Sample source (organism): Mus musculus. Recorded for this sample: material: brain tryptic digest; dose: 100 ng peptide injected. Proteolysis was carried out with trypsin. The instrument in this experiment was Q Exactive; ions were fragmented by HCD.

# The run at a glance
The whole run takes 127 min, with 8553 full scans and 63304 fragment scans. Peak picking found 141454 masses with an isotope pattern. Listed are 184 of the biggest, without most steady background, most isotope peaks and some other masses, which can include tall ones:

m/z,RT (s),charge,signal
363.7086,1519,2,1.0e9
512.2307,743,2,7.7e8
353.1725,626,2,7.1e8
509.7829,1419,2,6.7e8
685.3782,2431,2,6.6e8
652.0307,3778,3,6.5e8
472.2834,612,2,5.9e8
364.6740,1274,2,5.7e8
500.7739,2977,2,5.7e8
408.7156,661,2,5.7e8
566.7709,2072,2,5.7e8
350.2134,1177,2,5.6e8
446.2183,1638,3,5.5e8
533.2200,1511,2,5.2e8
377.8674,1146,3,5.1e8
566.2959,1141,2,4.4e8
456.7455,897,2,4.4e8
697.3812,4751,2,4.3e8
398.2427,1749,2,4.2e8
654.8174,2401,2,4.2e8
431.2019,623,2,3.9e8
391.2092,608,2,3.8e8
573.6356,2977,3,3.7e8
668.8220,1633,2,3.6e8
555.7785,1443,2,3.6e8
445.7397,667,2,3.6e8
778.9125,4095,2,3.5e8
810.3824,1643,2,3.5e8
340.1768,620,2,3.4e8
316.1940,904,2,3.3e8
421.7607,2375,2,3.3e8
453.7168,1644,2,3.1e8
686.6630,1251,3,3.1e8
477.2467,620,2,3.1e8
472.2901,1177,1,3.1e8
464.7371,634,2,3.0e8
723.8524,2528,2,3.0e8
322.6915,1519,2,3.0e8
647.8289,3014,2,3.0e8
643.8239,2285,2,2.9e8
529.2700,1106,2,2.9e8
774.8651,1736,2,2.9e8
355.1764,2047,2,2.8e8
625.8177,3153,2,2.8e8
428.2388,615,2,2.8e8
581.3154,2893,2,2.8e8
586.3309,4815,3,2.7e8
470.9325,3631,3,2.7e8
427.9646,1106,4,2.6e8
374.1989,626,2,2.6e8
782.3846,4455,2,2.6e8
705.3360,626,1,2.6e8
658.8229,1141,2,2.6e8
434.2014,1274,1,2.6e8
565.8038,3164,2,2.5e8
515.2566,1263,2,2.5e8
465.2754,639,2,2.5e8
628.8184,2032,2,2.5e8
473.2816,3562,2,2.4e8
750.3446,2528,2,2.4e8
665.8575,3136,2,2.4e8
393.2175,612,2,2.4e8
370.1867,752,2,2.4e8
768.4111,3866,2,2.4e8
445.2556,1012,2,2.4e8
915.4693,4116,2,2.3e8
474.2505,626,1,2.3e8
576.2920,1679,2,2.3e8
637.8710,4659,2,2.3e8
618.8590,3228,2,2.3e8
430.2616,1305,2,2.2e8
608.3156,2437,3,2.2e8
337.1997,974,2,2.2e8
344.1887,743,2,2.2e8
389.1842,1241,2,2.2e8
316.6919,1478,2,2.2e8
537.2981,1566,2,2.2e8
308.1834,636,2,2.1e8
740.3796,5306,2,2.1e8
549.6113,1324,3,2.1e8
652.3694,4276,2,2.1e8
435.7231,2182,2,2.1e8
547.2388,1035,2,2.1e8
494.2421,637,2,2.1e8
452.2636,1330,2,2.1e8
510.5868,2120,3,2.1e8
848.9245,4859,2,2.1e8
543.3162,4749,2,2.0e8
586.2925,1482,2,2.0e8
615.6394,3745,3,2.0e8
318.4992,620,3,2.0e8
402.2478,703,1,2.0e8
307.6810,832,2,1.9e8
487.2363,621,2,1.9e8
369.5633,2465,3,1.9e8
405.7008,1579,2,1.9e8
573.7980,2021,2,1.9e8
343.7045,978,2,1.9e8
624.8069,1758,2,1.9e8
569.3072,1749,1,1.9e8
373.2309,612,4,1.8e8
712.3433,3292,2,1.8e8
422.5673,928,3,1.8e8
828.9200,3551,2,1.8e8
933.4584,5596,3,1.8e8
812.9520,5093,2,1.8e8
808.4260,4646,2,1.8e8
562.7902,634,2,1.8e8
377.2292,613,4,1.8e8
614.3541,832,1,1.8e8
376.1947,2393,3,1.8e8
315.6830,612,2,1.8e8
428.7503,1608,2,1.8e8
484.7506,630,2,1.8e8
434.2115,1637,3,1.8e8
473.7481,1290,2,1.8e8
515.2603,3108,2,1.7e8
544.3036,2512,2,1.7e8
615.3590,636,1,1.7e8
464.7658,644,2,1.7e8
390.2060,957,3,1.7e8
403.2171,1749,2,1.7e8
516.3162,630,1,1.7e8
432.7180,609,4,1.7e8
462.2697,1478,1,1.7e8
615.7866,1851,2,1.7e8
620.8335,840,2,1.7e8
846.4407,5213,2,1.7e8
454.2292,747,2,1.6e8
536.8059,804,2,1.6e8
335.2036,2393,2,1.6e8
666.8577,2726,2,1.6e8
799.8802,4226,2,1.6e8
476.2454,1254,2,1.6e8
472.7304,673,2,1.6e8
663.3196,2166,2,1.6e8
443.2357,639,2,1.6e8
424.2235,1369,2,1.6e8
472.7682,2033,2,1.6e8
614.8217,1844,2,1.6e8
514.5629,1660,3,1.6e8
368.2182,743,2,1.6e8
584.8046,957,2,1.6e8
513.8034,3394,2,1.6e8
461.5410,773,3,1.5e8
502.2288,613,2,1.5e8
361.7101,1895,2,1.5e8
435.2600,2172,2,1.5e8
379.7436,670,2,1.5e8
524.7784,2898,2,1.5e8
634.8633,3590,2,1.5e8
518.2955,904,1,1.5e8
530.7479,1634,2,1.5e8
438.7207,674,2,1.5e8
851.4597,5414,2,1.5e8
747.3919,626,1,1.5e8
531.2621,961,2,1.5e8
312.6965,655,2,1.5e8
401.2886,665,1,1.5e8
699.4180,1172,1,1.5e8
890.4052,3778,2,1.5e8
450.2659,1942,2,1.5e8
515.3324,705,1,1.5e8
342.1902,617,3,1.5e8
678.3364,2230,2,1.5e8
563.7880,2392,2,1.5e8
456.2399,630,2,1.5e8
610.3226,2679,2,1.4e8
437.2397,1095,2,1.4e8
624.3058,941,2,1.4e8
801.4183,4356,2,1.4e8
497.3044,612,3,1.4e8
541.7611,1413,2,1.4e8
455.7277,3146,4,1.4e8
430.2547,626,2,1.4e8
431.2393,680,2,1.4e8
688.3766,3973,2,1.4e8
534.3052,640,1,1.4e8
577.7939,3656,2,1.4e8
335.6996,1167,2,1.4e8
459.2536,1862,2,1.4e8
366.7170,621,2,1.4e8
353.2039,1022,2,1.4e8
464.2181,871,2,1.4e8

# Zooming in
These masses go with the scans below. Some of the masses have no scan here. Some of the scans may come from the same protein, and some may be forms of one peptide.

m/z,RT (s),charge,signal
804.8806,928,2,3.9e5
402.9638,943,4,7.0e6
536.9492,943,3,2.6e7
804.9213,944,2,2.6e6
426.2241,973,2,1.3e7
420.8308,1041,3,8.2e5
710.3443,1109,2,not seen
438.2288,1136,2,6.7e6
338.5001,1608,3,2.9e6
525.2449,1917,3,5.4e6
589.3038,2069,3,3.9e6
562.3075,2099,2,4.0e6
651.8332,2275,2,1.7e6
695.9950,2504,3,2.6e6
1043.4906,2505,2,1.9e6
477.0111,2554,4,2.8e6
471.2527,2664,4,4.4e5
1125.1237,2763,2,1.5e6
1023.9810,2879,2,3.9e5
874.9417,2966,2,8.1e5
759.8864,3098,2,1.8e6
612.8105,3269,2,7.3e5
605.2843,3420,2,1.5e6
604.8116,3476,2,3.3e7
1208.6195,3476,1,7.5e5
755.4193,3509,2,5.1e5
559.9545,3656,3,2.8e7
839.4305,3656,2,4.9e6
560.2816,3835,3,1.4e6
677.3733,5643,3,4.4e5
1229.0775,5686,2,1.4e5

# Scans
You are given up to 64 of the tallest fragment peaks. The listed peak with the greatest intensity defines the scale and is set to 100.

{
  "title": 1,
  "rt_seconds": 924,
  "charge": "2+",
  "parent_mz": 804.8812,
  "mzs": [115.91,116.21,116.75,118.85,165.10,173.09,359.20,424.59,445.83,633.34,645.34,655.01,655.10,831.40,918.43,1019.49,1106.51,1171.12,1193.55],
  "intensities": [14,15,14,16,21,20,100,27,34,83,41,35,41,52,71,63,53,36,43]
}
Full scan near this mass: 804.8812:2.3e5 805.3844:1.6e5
Peak labels: 173.09 [b2], 359.20 [y3], 645.34 [y6], 831.40 [y8], 918.43 [y9], 1019.49 [y10], 1106.51 [y11], 1193.55 [y12]
ID: ATVGSSSTSGEGTQPSR (secure)

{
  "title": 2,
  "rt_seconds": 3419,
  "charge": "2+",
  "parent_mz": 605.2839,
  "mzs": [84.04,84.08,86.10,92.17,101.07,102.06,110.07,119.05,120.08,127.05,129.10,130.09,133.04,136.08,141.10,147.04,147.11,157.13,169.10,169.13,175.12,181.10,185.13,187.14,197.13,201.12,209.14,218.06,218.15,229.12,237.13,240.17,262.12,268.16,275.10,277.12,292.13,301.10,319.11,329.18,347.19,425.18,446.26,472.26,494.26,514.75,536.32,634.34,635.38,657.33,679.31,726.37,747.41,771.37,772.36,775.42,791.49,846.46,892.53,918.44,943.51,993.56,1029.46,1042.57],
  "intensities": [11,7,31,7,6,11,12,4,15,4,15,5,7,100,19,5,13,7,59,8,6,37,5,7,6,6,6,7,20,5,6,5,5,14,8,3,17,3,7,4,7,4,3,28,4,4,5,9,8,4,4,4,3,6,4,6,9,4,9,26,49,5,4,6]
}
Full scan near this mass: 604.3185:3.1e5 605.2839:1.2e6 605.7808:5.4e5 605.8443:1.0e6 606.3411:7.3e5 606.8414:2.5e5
Peak labels: 84.04 [immonium E-H2O], 84.08 [immonium K-NH3], 101.07 [immonium Q], 102.06 [immonium E], 120.08 [immonium F], 129.10 [y1-H2O], 130.09 [y1-NH3], 136.08 [immonium Y], 147.11 [y1], 201.12 [y2-NH3], 218.15 [y2], 275.10 [b2-NH3], 292.13 [b2], 329.18 [y3-H2O], 347.19 [y3], 425.18 [FNY internal], 494.26 [y4], 514.75 [y8-H2O++], 657.33 [y5], 771.37 [y6], 918.44 [y7]
ID: YQFNYFEAK (secure)
Further peaks fit a co-eluting peptide: APVPASELLDAK/2 at m/z 605.84, with 169.10 [b2], 268.16 [b3], 446.26 [y4], 775.42 [y7], 846.46 [y8], 943.51 [y9], 1042.57 [y10]

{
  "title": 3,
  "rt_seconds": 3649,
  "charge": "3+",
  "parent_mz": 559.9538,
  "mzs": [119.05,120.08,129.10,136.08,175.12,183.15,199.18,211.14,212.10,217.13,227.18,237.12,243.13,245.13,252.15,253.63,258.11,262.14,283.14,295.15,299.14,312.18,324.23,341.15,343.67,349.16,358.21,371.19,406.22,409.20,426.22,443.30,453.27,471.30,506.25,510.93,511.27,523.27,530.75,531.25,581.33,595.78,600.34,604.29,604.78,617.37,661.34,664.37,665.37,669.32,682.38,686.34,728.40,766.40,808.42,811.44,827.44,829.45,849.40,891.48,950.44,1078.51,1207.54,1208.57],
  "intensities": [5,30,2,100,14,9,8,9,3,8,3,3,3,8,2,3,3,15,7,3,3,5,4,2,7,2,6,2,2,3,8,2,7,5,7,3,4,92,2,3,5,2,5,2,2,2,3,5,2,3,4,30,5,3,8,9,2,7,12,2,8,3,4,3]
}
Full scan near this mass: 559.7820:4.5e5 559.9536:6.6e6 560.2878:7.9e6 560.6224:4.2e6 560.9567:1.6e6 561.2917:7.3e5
Peak labels: 120.08 [immonium F], 136.08 [immonium Y], 175.12 [y1], 183.15 [PL-CO internal], 199.18 [LI-CO internal], 211.14 [PL internal], 212.10 [PN internal], 217.13 [a2], 227.18 [LI internal], 243.13 [IE internal], 245.13 [b2], 253.63 [y4-NH3++], 258.11 [EQ internal], 262.14 [y4++], 295.15 [y2-NH3], 312.18 [y2], 324.23 [PLI internal], 343.67 [y5++], 349.16 [PNH internal], 358.21 [b3], 371.19 [IEQ internal], 409.20 [y3-NH3], 426.22 [y3], 443.30 [a4], 453.27 [PLIE internal], 471.30 [b4], 506.25 [y4-NH3], 510.93 [y12+++], 511.27 [y12+++ 13C], 523.27 [y4], 530.75 [y8-H2O++], 531.25 [y8-NH3++], 581.33 [PLIEQ internal], 600.34 [b5], 669.32 [y5-NH3], 682.38 [PLIEQT internal], 686.34 [y5], 728.40 [b6], 811.44 [b7-H2O], 829.45 [b7], 849.40 [y6], 950.44 [y7], 1078.51 [y8]
ID: FPLIEQTYYPNHR (secure)

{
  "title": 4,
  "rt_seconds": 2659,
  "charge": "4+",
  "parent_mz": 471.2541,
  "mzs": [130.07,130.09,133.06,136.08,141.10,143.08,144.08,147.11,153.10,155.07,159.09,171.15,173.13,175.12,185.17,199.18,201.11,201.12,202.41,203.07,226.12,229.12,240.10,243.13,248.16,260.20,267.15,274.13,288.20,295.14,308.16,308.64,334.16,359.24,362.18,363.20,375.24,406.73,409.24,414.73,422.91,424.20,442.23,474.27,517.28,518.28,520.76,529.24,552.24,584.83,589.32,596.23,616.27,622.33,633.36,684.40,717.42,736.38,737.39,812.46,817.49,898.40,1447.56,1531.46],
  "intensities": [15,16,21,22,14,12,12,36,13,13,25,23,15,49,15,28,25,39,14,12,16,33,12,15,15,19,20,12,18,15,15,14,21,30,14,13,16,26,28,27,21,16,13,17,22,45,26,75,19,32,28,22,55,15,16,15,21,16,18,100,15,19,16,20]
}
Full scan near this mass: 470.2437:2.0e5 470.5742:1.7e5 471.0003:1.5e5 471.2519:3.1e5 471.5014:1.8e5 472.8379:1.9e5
Peak labels: 175.12 [y1], 226.12 [PGA internal], 288.20 [y2], 308.64 [b5++], 359.24 [y3], 406.73 [y8++], 474.27 [y4], 529.24 [b4], 584.83 [y11++], 616.27 [b5], 633.36 [y12++], 812.46 [y8]
ID: REQDSPPMKPGALDAIR via the M+1 peak (secure)

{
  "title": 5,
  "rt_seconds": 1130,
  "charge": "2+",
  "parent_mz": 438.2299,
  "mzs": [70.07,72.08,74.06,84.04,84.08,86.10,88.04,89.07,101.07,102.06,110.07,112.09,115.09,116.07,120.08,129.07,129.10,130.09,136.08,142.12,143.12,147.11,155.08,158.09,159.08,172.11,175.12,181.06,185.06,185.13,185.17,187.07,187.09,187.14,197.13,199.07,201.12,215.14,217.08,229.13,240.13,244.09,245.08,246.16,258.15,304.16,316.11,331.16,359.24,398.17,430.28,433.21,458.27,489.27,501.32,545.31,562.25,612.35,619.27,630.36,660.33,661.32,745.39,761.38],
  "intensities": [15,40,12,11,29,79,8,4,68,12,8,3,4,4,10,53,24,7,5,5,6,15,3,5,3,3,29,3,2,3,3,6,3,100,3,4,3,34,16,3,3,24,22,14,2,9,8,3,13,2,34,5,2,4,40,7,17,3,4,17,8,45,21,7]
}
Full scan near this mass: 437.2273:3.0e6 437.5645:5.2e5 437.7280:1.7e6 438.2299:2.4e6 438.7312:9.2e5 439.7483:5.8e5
Peak labels: 72.08 [immonium V], 74.06 [a1], 84.04 [immonium E-H2O], 86.10 [immonium L/I], 102.06 [immonium E], 112.09 [immonium R-NH3], 158.09 [y1-NH3], 175.12 [y1], 187.14 [a2], 197.13 [b2-H2O], 215.14 [b2], 304.16 [y2], 331.16 [y5++], 433.21 [y3], 562.25 [y4], 661.32 [y5]
ID: TLVEEER (secure)

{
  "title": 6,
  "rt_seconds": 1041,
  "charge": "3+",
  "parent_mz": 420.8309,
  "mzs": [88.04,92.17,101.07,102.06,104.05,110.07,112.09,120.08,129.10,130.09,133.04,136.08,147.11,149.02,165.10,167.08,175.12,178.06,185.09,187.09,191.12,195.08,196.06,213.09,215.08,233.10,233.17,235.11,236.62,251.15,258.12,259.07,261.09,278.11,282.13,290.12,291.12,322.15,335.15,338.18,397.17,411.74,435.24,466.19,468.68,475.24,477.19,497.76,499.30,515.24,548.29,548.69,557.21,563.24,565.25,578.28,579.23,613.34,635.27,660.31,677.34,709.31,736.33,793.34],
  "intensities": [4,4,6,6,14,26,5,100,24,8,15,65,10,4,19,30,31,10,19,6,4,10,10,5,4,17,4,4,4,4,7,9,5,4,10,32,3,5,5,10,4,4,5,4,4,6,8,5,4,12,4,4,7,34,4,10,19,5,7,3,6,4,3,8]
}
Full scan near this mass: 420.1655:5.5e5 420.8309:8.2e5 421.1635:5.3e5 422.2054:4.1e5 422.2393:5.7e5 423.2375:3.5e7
Peak labels: 110.07 [immonium H], 112.09 [immonium R-NH3], 120.08 [immonium F], 133.04 [immonium C(cam)], 136.08 [immonium Y], 175.12 [y1], 338.18 [y2], 397.17 [y6++], 468.68 [y7-NH3++], 475.24 [y3], 477.19 [y7++], 548.69 [y8-NH3++], 557.21 [y8++], 635.27 [y4], 736.33 [y5], 793.34 [y6]
ID: FC(cam)C(cam)GTC(cam)HYR (secure)

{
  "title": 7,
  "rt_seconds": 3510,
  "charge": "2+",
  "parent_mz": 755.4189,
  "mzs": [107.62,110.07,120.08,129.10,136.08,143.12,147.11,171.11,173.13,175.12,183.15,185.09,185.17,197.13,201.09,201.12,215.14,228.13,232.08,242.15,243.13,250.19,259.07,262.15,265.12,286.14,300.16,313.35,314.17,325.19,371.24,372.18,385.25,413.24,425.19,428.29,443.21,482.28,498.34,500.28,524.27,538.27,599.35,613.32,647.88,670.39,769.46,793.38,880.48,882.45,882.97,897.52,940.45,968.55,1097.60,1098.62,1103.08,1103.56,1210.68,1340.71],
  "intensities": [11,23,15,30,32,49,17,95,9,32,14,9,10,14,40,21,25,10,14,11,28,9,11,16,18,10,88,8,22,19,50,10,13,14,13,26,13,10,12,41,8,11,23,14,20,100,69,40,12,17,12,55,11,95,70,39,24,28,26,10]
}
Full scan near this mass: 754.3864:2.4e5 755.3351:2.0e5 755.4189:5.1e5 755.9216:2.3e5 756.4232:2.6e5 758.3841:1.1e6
Peak labels: 143.12 [a2], 171.11 [b2], 175.12 [y1], 197.13 [PV internal], 201.09 [AE internal], 215.14 [EL-CO internal], 228.13 [QV internal], 243.13 [EL internal], 300.16 [b3], 314.17 [AEL internal], 371.24 [y3], 372.18 [ELE internal], 385.25 [a4], 413.24 [b4], 443.21 [AELE internal], 482.28 [y4-H2O], 500.28 [y4], 524.27 [b5-H2O], 599.35 [y5], 613.32 [b6], 670.39 [y6], 769.46 [y7], 880.48 [y8-NH3], 897.52 [y8], 968.55 [y9], 1097.60 [y10], 1210.68 [y11]
ID: VAELEAQVAVEPVR (secure)

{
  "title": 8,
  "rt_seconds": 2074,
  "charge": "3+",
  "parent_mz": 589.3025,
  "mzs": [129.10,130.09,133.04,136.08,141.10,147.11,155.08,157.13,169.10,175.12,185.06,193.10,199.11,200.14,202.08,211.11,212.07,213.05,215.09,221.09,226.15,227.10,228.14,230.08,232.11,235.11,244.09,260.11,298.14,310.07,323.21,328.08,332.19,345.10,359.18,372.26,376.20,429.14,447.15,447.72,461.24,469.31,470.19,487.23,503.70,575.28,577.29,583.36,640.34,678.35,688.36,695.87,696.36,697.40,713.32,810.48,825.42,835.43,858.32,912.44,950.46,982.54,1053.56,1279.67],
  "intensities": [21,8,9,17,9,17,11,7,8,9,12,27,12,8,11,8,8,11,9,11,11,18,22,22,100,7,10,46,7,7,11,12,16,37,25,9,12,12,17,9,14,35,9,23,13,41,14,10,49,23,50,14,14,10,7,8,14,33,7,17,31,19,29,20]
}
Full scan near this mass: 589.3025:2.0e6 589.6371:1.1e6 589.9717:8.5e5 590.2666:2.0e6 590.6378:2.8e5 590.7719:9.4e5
Peak labels: 129.10 [y1-H2O], 130.09 [y1-NH3], 133.04 [a1], 147.11 [y1], 232.11 [a2], 244.09 [AGD internal], 260.11 [b2], 298.14 [PEA internal], 323.21 [PPK internal], 359.18 [b3], 372.26 [y3], 469.31 [y4], 470.19 [PEAGD internal], 487.23 [b4], 583.36 [y5], 640.34 [y12++], 697.40 [y6], 713.32 [b6], 810.48 [y7], 982.54 [y9], 1053.56 [y10], 1279.67 [y12]
ID: C(cam)VVQPEAGDLNNPPKK (secure)
Further peaks fit a co-eluting peptide: DNDFINEGQK/2 at m/z 590.27, with 230.08 [b2], 332.19 [y3], 345.10 [b3], 461.24 [y4], 575.28 [y5], 688.36 [y6], 835.43 [y7], 950.46 [y8]

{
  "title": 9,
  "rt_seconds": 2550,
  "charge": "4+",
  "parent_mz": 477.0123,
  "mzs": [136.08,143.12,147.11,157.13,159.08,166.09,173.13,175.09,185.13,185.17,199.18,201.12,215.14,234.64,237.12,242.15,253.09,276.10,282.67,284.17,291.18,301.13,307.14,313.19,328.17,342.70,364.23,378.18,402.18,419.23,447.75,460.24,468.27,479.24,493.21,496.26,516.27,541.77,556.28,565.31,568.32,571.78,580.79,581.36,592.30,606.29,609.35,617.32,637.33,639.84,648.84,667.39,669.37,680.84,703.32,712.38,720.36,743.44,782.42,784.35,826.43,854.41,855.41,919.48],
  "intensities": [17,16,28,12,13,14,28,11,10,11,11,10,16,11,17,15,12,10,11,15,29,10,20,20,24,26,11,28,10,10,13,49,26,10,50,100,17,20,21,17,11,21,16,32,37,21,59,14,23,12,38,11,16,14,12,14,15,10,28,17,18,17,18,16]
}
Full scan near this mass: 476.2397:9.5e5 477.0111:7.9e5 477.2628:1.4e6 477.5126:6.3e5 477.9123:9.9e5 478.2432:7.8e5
Peak labels: 136.08 [immonium Y], 147.11 [y1], 284.17 [y2], 328.17 [b3], 402.18 [TYH internal], 460.24 [y8++], 468.27 [a5], 479.24 [b5-NH3], 496.26 [b5], 541.77 [y9++], 568.32 [y5], 581.36 [a6], 592.30 [y10++], 609.35 [b6], 639.84 [y11-H2O++], 648.84 [y11++], 667.39 [y6], 782.42 [y7], 919.48 [y8]
ID: GNRPAILTYHDVGLNHK (secure)

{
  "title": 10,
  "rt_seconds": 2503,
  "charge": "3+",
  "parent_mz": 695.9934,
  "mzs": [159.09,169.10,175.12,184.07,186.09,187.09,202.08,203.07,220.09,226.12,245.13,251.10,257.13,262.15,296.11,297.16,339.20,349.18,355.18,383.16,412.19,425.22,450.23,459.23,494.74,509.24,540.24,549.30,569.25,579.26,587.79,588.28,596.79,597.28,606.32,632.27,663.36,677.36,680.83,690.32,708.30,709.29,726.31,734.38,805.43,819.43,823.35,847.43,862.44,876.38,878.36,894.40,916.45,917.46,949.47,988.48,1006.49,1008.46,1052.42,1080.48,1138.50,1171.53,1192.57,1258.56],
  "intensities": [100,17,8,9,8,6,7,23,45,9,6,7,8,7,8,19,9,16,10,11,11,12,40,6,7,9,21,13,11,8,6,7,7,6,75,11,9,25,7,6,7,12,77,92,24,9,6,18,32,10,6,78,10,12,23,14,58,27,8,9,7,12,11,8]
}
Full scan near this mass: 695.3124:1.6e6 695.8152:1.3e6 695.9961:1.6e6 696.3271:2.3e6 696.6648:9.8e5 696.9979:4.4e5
Peak labels: 159.09 [immonium W], 169.10 [b2], 175.12 [y1], 184.07 [GSG-H2O internal], 186.09 [GAG internal], 202.08 [GSG internal], 245.13 [y2-NH3], 257.13 [QQ internal], 262.15 [y2], 297.16 [b3], 349.18 [y3], 355.18 [PAW internal], 425.22 [b4], 450.23 [y4], 494.74 [y12-H2O++], 540.24 [b5], 549.30 [y5], 587.79 [y13-H2O++], 588.28 [y13-NH3++], 596.79 [y13++], 597.28 [y19+++], 606.32 [y6], 677.36 [y7], 680.83 [y15++], 690.32 [prec-NH3+++], 708.30 [b7-H2O], 709.29 [b7-NH3], 726.31 [b7], 734.38 [y8], 823.35 [b8], 862.44 [y10], 876.38 [b9-H2O], 894.40 [b9], 949.47 [y11], 988.48 [y12-H2O], 1006.49 [y12], 1080.48 [b10], 1192.57 [y13]
ID: PAQQDGEPAWGSGAGAGVTSSR (secure)

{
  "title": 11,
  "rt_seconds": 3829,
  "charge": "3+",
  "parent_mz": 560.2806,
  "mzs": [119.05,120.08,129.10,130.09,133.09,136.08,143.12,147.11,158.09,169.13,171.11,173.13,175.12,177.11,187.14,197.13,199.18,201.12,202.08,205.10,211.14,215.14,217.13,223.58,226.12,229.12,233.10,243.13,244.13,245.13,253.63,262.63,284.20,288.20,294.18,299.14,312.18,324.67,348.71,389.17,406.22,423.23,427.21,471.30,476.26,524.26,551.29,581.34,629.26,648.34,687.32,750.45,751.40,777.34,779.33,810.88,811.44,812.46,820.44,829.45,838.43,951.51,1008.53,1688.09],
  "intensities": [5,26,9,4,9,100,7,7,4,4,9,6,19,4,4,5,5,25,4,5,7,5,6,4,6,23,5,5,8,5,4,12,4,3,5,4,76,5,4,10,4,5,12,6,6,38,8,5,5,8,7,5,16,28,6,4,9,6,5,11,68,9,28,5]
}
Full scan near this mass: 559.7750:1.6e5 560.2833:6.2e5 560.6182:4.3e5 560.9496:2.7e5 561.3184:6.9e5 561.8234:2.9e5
Relative to scan 3, the neutral mass is about 0.98 Da heavier. The peaks in common include that scan's b2, b4, b7, y1 and y2. Moved by the same mass, divided by the ion's charge: that scan's y3 to 427.21, y4 to 524.26, y4++ to 262.63, y5 to 687.32.
Peak labels: 120.08 [immonium F], 136.08 [immonium Y], 158.09 [y1-NH3], 175.12 [y1], 211.14 [PL internal], 215.14 [IE-CO internal], 217.13 [a2], 243.13 [IE internal], 245.13 [b2], 262.63 [y4++], 312.18 [y2], 427.21 [y3], 471.30 [b4], 524.26 [y4], 687.32 [y5], 811.44 [b7-H2O], 829.45 [b7]
ID: FPLIEQTYYPN(deam)HR (secure)

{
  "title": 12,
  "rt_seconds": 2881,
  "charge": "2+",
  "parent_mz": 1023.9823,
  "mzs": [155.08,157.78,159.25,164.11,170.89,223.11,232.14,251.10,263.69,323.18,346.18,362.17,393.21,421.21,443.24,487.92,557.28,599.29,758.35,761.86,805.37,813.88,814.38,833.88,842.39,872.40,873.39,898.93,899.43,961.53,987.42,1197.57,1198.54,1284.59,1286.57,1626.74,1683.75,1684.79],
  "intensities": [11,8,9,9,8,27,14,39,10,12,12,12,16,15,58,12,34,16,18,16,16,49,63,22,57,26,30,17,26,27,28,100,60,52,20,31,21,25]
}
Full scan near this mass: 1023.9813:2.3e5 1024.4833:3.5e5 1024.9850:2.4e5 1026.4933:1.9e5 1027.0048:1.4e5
Peak labels: 155.08 [GP internal], 223.11 [a2], 232.14 [y2], 251.10 [b2], 346.18 [y3], 393.21 [a4], 421.21 [b4], 443.24 [y4], 557.28 [y5], 599.29 [y11++], 758.35 [y7], 805.37 [y16-NH3++], 813.88 [y16++], 814.38 [y16++ 13C], 833.88 [y17-NH3++], 842.39 [y17++], 872.40 [y8], 898.93 [y18++], 899.43 [y18++ 13C], 987.42 [y9], 1197.57 [y11], 1284.59 [y12], 1626.74 [y16], 1683.75 [y17]
ID: SYLGPGSTSPLDNSNNPNGR (secure)

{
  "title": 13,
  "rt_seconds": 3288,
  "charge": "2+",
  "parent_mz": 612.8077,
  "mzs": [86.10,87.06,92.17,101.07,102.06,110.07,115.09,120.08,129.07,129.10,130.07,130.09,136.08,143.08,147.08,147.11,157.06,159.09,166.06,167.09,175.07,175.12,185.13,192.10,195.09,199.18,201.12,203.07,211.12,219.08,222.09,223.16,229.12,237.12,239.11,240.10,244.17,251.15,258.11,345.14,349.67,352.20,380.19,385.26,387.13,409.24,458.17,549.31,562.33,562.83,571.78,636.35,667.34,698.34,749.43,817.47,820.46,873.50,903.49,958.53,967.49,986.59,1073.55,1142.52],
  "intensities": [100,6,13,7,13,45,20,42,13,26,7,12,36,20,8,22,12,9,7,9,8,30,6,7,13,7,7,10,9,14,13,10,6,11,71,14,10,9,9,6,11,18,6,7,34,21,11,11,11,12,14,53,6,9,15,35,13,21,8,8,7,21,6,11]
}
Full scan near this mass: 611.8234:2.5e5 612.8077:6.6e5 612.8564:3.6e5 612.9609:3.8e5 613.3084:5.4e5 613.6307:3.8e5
Peak labels: 86.10 [immonium L/I], 101.07 [immonium Q], 102.06 [a1], 120.08 [immonium F], 175.12 [y1], 240.10 [b2-H2O], 258.11 [b2], 387.13 [b3-H2O], 458.17 [b4-H2O], 549.31 [y5], 636.35 [y6], 749.43 [y7], 820.46 [y8], 967.49 [y9]
ID: EQM(ox)AISGGFIR (secure)

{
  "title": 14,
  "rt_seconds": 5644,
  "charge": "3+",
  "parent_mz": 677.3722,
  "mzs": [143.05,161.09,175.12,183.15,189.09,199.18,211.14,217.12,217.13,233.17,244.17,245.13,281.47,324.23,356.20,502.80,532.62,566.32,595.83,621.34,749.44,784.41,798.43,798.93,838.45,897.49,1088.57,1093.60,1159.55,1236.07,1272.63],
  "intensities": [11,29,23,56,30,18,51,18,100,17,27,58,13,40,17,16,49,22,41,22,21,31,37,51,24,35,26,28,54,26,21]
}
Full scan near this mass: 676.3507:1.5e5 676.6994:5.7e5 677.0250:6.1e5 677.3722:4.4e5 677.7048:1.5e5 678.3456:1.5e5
Peak labels: 175.12 [y1], 183.15 [a2], 211.14 [b2], 566.32 [b10++], 595.83 [y10++], 621.34 [y5], 784.41 [y6], 838.45 [b7], 897.49 [y7], 1093.60 [y9]
ID: LPKPELC(cam)PPVLYTLMTR via the M+2 peak (probable)

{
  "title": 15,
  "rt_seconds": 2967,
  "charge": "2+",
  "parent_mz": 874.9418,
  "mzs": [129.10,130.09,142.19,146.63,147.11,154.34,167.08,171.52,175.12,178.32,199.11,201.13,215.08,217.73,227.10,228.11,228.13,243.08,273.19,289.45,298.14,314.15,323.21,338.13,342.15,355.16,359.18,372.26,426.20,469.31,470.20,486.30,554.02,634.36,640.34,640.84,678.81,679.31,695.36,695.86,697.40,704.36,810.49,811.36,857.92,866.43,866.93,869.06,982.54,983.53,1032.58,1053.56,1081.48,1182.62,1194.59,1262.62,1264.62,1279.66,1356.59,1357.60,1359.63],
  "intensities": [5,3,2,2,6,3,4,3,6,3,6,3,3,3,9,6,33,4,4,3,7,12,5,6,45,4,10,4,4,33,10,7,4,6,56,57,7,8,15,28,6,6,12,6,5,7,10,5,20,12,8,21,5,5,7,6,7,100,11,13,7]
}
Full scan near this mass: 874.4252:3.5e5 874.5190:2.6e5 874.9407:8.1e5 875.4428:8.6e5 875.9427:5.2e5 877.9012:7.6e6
Against scan 8, this peptide measures about 17.02 Da lighter. Shared peaks include scan 8's y3, y4, y6, y7, y9, y10, y12 and y12++.
Peak labels: 129.10 [y1-H2O], 130.09 [y1-NH3], 147.11 [y1], 199.11 [PE-CO internal], 215.08 [a2], 227.10 [PE internal], 228.13 [VQ internal], 243.08 [b2], 298.14 [PEA internal], 314.15 [a3], 323.21 [PPK internal], 342.15 [b3], 355.16 [QPE internal], 372.26 [y3], 426.20 [QPEA internal], 469.31 [y4], 470.20 [b4], 640.34 [y12++], 640.84 [y12++ 13C], 695.36 [y13-H2O++], 695.86 [y13-NH3++], 697.40 [y6], 704.36 [y13++], 810.49 [y7], 866.43 [prec-NH3++], 866.93 [prec-NH3++ 13C], 982.54 [y9], 1053.56 [y10], 1182.62 [y11], 1262.62 [y12-NH3], 1279.66 [y12]
ID: C(pyrocam)VVQPEAGDLNNPPKK (favoured)

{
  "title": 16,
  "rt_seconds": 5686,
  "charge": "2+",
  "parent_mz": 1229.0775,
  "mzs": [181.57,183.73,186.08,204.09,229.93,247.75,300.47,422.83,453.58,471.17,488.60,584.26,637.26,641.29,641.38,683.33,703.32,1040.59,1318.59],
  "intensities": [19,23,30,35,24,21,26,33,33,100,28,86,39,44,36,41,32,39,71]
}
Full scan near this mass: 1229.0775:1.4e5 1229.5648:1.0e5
Peak labels: 471.17 [b4], 584.26 [b5], 637.26 [y5], 683.33 [b6], 1318.59 [y12]
ID: C(pyrocam)PVMLVVGDNAPAEEGVVEC(cam)NSK (outside chance)

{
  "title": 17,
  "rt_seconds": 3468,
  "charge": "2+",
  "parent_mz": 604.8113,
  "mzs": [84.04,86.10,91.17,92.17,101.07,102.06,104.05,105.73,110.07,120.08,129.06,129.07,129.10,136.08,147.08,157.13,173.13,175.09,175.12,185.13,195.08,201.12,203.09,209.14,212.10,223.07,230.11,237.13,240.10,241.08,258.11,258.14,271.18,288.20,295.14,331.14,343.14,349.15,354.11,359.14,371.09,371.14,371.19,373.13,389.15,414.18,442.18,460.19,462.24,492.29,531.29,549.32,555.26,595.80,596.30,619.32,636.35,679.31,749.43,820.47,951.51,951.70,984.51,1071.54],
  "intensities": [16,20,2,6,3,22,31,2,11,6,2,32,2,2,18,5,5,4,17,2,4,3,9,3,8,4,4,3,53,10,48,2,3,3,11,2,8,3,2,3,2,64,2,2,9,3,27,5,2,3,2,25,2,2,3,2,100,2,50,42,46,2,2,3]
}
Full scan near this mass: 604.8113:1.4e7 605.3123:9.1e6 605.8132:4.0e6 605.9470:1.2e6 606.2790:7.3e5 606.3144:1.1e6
Compared with scan 13, the neutral mass is about 15.99 Da lighter. Recurring here: that scan's b2, y1, y5, y6, y7 and y8. Shifted by that mass: scan 13's y9 to 951.51.
Peak labels: 84.04 [immonium E-H2O], 86.10 [immonium L/I], 101.07 [immonium Q], 102.06 [a1], 104.05 [immonium M], 120.08 [immonium F], 157.13 [AI-CO internal], 173.13 [IS-CO internal], 175.09 [MA-CO internal], 175.12 [y1], 185.13 [AI internal], 201.12 [IS internal], 203.09 [MA internal], 230.11 [a2], 240.10 [b2-H2O], 241.08 [b2-NH3], 258.11 [b2], 271.18 [y2-NH3], 288.20 [y2], 331.14 [QMA internal], 349.15 [SGGF internal], 371.14 [b3-H2O], 389.15 [b3], 442.18 [b4-H2O], 460.19 [b4], 492.29 [y4], 531.29 [y10-H2O++], 549.32 [y5], 555.26 [b5-H2O], 595.80 [prec-H2O++], 596.30 [prec-NH3++], 619.32 [y6-NH3], 636.35 [y6], 749.43 [y7], 820.47 [y8], 951.51 [y9]
ID: EQMAISGGFIR (secure)

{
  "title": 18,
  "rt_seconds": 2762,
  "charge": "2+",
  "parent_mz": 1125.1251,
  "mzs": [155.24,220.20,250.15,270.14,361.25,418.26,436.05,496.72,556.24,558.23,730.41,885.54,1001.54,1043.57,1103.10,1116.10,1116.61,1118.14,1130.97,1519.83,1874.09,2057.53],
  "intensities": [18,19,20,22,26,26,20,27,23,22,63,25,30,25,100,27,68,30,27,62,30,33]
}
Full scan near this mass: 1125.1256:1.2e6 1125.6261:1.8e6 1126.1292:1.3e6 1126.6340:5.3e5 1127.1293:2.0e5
Peak labels: 270.14 [b3], 361.25 [y3], 418.26 [y4], 730.41 [y7], 1116.61 [prec-NH3++], 1519.83 [b14]
ID: TPALSPQRPLTTQQPQSGTLK (uncertain)

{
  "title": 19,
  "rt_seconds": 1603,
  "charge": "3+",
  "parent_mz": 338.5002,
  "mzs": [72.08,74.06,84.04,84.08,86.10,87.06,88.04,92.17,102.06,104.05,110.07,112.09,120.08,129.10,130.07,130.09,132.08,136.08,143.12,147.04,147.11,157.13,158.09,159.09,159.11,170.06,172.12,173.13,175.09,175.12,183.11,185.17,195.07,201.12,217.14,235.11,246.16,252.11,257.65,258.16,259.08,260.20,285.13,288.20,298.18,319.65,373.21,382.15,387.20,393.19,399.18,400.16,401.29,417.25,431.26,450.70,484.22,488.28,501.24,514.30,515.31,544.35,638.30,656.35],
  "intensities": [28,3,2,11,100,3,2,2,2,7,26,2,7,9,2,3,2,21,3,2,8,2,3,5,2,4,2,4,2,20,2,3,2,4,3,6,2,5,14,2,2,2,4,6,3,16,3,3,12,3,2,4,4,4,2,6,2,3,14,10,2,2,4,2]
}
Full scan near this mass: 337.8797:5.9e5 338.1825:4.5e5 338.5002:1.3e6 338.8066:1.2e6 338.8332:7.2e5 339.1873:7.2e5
Peak labels: 86.10 [immonium L/I], 87.06 [immonium N], 88.04 [immonium D], 110.07 [immonium H], 112.09 [immonium R-NH3], 120.08 [immonium F], 158.09 [y1-NH3], 175.12 [y1], 201.12 [a2], 252.11 [HN internal], 285.13 [FH internal], 319.65 [y5++], 387.20 [y3], 393.19 [y6++], 399.18 [FHN internal], 400.16 [DFH internal], 450.70 [y7++], 484.22 [y4-NH3], 501.24 [y4], 638.30 [y5]
ID: IDFHNPDR (secure)

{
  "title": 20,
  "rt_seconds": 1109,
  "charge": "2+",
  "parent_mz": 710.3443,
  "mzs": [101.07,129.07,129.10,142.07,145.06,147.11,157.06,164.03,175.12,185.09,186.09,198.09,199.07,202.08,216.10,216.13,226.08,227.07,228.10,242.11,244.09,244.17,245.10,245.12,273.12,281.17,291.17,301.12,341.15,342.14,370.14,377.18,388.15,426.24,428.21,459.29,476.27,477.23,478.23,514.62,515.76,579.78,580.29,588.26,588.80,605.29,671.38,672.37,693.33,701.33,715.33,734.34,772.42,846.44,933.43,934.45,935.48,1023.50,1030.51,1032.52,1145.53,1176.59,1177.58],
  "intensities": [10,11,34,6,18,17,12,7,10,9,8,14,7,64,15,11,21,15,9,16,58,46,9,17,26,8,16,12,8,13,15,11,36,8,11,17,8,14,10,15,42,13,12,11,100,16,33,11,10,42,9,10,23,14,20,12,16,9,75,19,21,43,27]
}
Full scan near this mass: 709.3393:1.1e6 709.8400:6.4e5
Peak labels: 101.07 [a1], 129.10 [y1-H2O], 147.11 [y1], 216.10 [a2], 226.08 [b2-H2O], 227.07 [b2-NH3], 242.11 [PGS internal], 244.09 [b2], 244.17 [y2], 341.15 [b3], 428.21 [PDSK internal], 459.29 [y4], 588.80 [y11++], 671.38 [y6], 701.33 [prec-H2O++], 772.42 [y7], 935.48 [y8], 1176.59 [y11]
ID: QDPGSYTPDSKPK (secure)
Further peaks fit a co-eluting peptide: SGGADPSLQQGEGSK/2 at m/z 709.34, with 145.06 [b2], 202.08 [b3], 273.12 [b4], 291.17 [y3], 388.15 [b5], 477.23 [y5], 605.29 [y6], 846.44 [y8], 1030.51 [y10]

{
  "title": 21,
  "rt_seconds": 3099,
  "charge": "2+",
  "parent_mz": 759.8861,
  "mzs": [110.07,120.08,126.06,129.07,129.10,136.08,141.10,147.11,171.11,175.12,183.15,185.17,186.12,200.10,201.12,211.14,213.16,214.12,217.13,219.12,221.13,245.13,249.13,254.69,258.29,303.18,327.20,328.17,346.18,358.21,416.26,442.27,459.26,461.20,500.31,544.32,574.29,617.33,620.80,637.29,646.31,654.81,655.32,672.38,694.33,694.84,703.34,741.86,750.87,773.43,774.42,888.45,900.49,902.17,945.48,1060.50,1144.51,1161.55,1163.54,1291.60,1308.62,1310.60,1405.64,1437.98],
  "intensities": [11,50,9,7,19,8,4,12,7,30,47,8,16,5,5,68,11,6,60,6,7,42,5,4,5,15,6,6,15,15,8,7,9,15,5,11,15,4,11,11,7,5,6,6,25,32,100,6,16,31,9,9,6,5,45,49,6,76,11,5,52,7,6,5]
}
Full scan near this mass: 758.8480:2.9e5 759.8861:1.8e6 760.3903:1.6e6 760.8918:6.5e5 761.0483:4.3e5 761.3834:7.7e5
Peak labels: 120.08 [immonium F], 175.12 [y1], 183.15 [a2], 211.14 [b2], 217.13 [PF-CO internal], 221.13 [FT-CO internal], 245.13 [PF internal], 249.13 [FT internal], 303.18 [y2], 328.17 [PFT-H2O internal], 346.18 [PFT internal], 358.21 [b3], 416.26 [y3], 459.26 [b4], 461.20 [PFTD internal], 544.32 [y4], 574.29 [b5], 646.31 [y11-NH3++], 654.81 [y11++], 672.38 [y5], 694.33 [y12-H2O++], 694.84 [y12-NH3++], 703.34 [y12++], 750.87 [prec-H2O++], 773.43 [y6], 888.45 [y7], 945.48 [y8], 1060.50 [y9], 1144.51 [y10-NH3], 1161.55 [y10], 1291.60 [y11-NH3], 1308.62 [y11]
ID: LPFTDGDTQQLQR (secure)

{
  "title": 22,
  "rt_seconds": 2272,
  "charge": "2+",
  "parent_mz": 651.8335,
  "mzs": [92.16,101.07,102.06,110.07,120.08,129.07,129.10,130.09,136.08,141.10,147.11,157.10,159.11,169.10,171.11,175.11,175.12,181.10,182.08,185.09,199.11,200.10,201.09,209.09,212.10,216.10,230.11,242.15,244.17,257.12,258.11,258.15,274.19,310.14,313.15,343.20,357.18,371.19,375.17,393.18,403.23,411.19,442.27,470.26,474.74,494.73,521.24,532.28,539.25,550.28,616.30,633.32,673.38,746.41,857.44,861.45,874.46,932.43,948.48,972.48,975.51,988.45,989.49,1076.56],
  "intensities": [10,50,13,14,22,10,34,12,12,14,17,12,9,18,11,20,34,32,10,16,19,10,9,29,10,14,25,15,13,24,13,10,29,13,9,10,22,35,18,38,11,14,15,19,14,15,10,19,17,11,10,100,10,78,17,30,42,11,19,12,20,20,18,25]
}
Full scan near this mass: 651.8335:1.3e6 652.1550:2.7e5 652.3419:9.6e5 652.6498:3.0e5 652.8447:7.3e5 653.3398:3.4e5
Peak labels: 101.07 [immonium Q], 102.06 [a1], 175.12 [y1], 199.11 [a2], 209.09 [b2-H2O], 274.19 [y2], 310.14 [b3-H2O], 343.20 [TQI internal], 403.23 [y3], 411.19 [b4-H2O], 532.28 [y4], 539.25 [b5-H2O], 633.32 [y5], 746.41 [y6], 857.44 [y7-NH3], 874.46 [y7], 975.51 [y8], 1076.56 [y9]
ID: EPTTQITEEVR (secure)

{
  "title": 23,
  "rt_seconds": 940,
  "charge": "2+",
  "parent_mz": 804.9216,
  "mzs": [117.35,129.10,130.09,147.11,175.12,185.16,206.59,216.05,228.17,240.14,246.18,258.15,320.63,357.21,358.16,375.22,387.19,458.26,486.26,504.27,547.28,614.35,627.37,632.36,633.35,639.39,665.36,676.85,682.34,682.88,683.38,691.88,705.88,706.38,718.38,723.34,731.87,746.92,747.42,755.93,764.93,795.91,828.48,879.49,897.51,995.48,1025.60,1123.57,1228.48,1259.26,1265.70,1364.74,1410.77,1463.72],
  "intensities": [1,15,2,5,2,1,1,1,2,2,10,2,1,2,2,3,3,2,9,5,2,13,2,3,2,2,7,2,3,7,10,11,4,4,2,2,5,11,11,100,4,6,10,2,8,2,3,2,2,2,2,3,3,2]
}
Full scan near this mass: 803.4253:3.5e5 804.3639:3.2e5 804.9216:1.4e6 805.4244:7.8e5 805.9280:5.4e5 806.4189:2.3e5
Peak labels: 129.10 [y1-H2O], 130.09 [y1-NH3], 147.11 [y1], 228.17 [b2], 357.21 [b3], 458.26 [a4], 486.26 [b4], 614.35 [b5], 682.34 [y11-H2O++], 731.87 [b12++], 795.91 [prec-H2O++], 1463.72 [y12-NH3]
ID: KVEEKLYWQGNSK (probable)

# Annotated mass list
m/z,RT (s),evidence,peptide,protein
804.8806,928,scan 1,ATVGSSSTSGEGTQPSR,Ubqln2
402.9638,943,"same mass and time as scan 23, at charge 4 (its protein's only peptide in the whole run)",KVEEKLYWQGNSK,Chrm5 (rests on one peptide)
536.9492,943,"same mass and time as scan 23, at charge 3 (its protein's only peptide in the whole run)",KVEEKLYWQGNSK,Chrm5 (rests on one peptide)
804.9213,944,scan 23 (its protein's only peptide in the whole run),KVEEKLYWQGNSK,Chrm5 (rests on one peptide)
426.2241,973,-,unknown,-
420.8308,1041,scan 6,FC(cam)C(cam)GTC(cam)HYR,Shisa7
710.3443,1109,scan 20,QDPGSYTPDSKPK,Mlc1
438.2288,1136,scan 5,TLVEEER,Srcin1
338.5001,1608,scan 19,IDFHNPDR,Gnaz
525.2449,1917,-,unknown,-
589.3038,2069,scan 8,C(cam)VVQPEAGDLNNPPKK,Itpr1
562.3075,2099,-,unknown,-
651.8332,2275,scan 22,EPTTQITEEVR,Itpr1
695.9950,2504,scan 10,PAQQDGEPAWGSGAGAGVTSSR,Rtn1
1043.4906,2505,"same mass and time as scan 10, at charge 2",PAQQDGEPAWGSGAGAGVTSSR,Rtn1
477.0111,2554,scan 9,GNRPAILTYHDVGLNHK,Ndrg4
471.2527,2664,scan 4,REQDSPPMKPGALDAIR via the M+1 peak,Rtn1
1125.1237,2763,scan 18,TPALSPQRPLTTQQPQSGTLK (uncertain),"Syn2, if the peptide is right"
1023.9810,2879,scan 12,SYLGPGSTSPLDNSNNPNGR,Slc6a17
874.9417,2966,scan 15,C(pyrocam)VVQPEAGDLNNPPKK (uncertain),"Itpr1, if the peptide is right"
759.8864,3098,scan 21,LPFTDGDTQQLQR,Rap1gap2
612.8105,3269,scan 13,EQM(ox)AISGGFIR,Snap25
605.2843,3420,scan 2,YQFNYFEAK,Hapln2
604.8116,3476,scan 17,EQMAISGGFIR,Snap25
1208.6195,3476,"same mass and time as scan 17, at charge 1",EQMAISGGFIR,Snap25
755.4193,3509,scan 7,VAELEAQVAVEPVR,Homer3
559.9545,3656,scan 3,FPLIEQTYYPNHR,Syn2
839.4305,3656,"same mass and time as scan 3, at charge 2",FPLIEQTYYPNHR,Syn2
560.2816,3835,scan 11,FPLIEQTYYPN(deam)HR,Syn2
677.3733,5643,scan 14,LPKPELC(cam)PPVLYTLMTR via the M+2 peak,Ptk2b
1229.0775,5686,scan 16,C(pyrocam)PVMLVVGDNAPAEEGVVEC(cam)NSK (only a guess),"Ndrg4, if the peptide is right"

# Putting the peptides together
- Scans 4 and 10: 2 peptides of Reticulon-1 (Rtn1, Q8K0T0). These scans cover residues 40-61 and 483-499 of its 780 residues.
- Scans 8 and 22: 2 peptides of Inositol 1,4,5-trisphosphate-gated calcium channel ITPR1 (Itpr1, P11881). These scans cover residues 37-52 and 1902-1912 of its 2749 residues. Scan 15 may belong here too.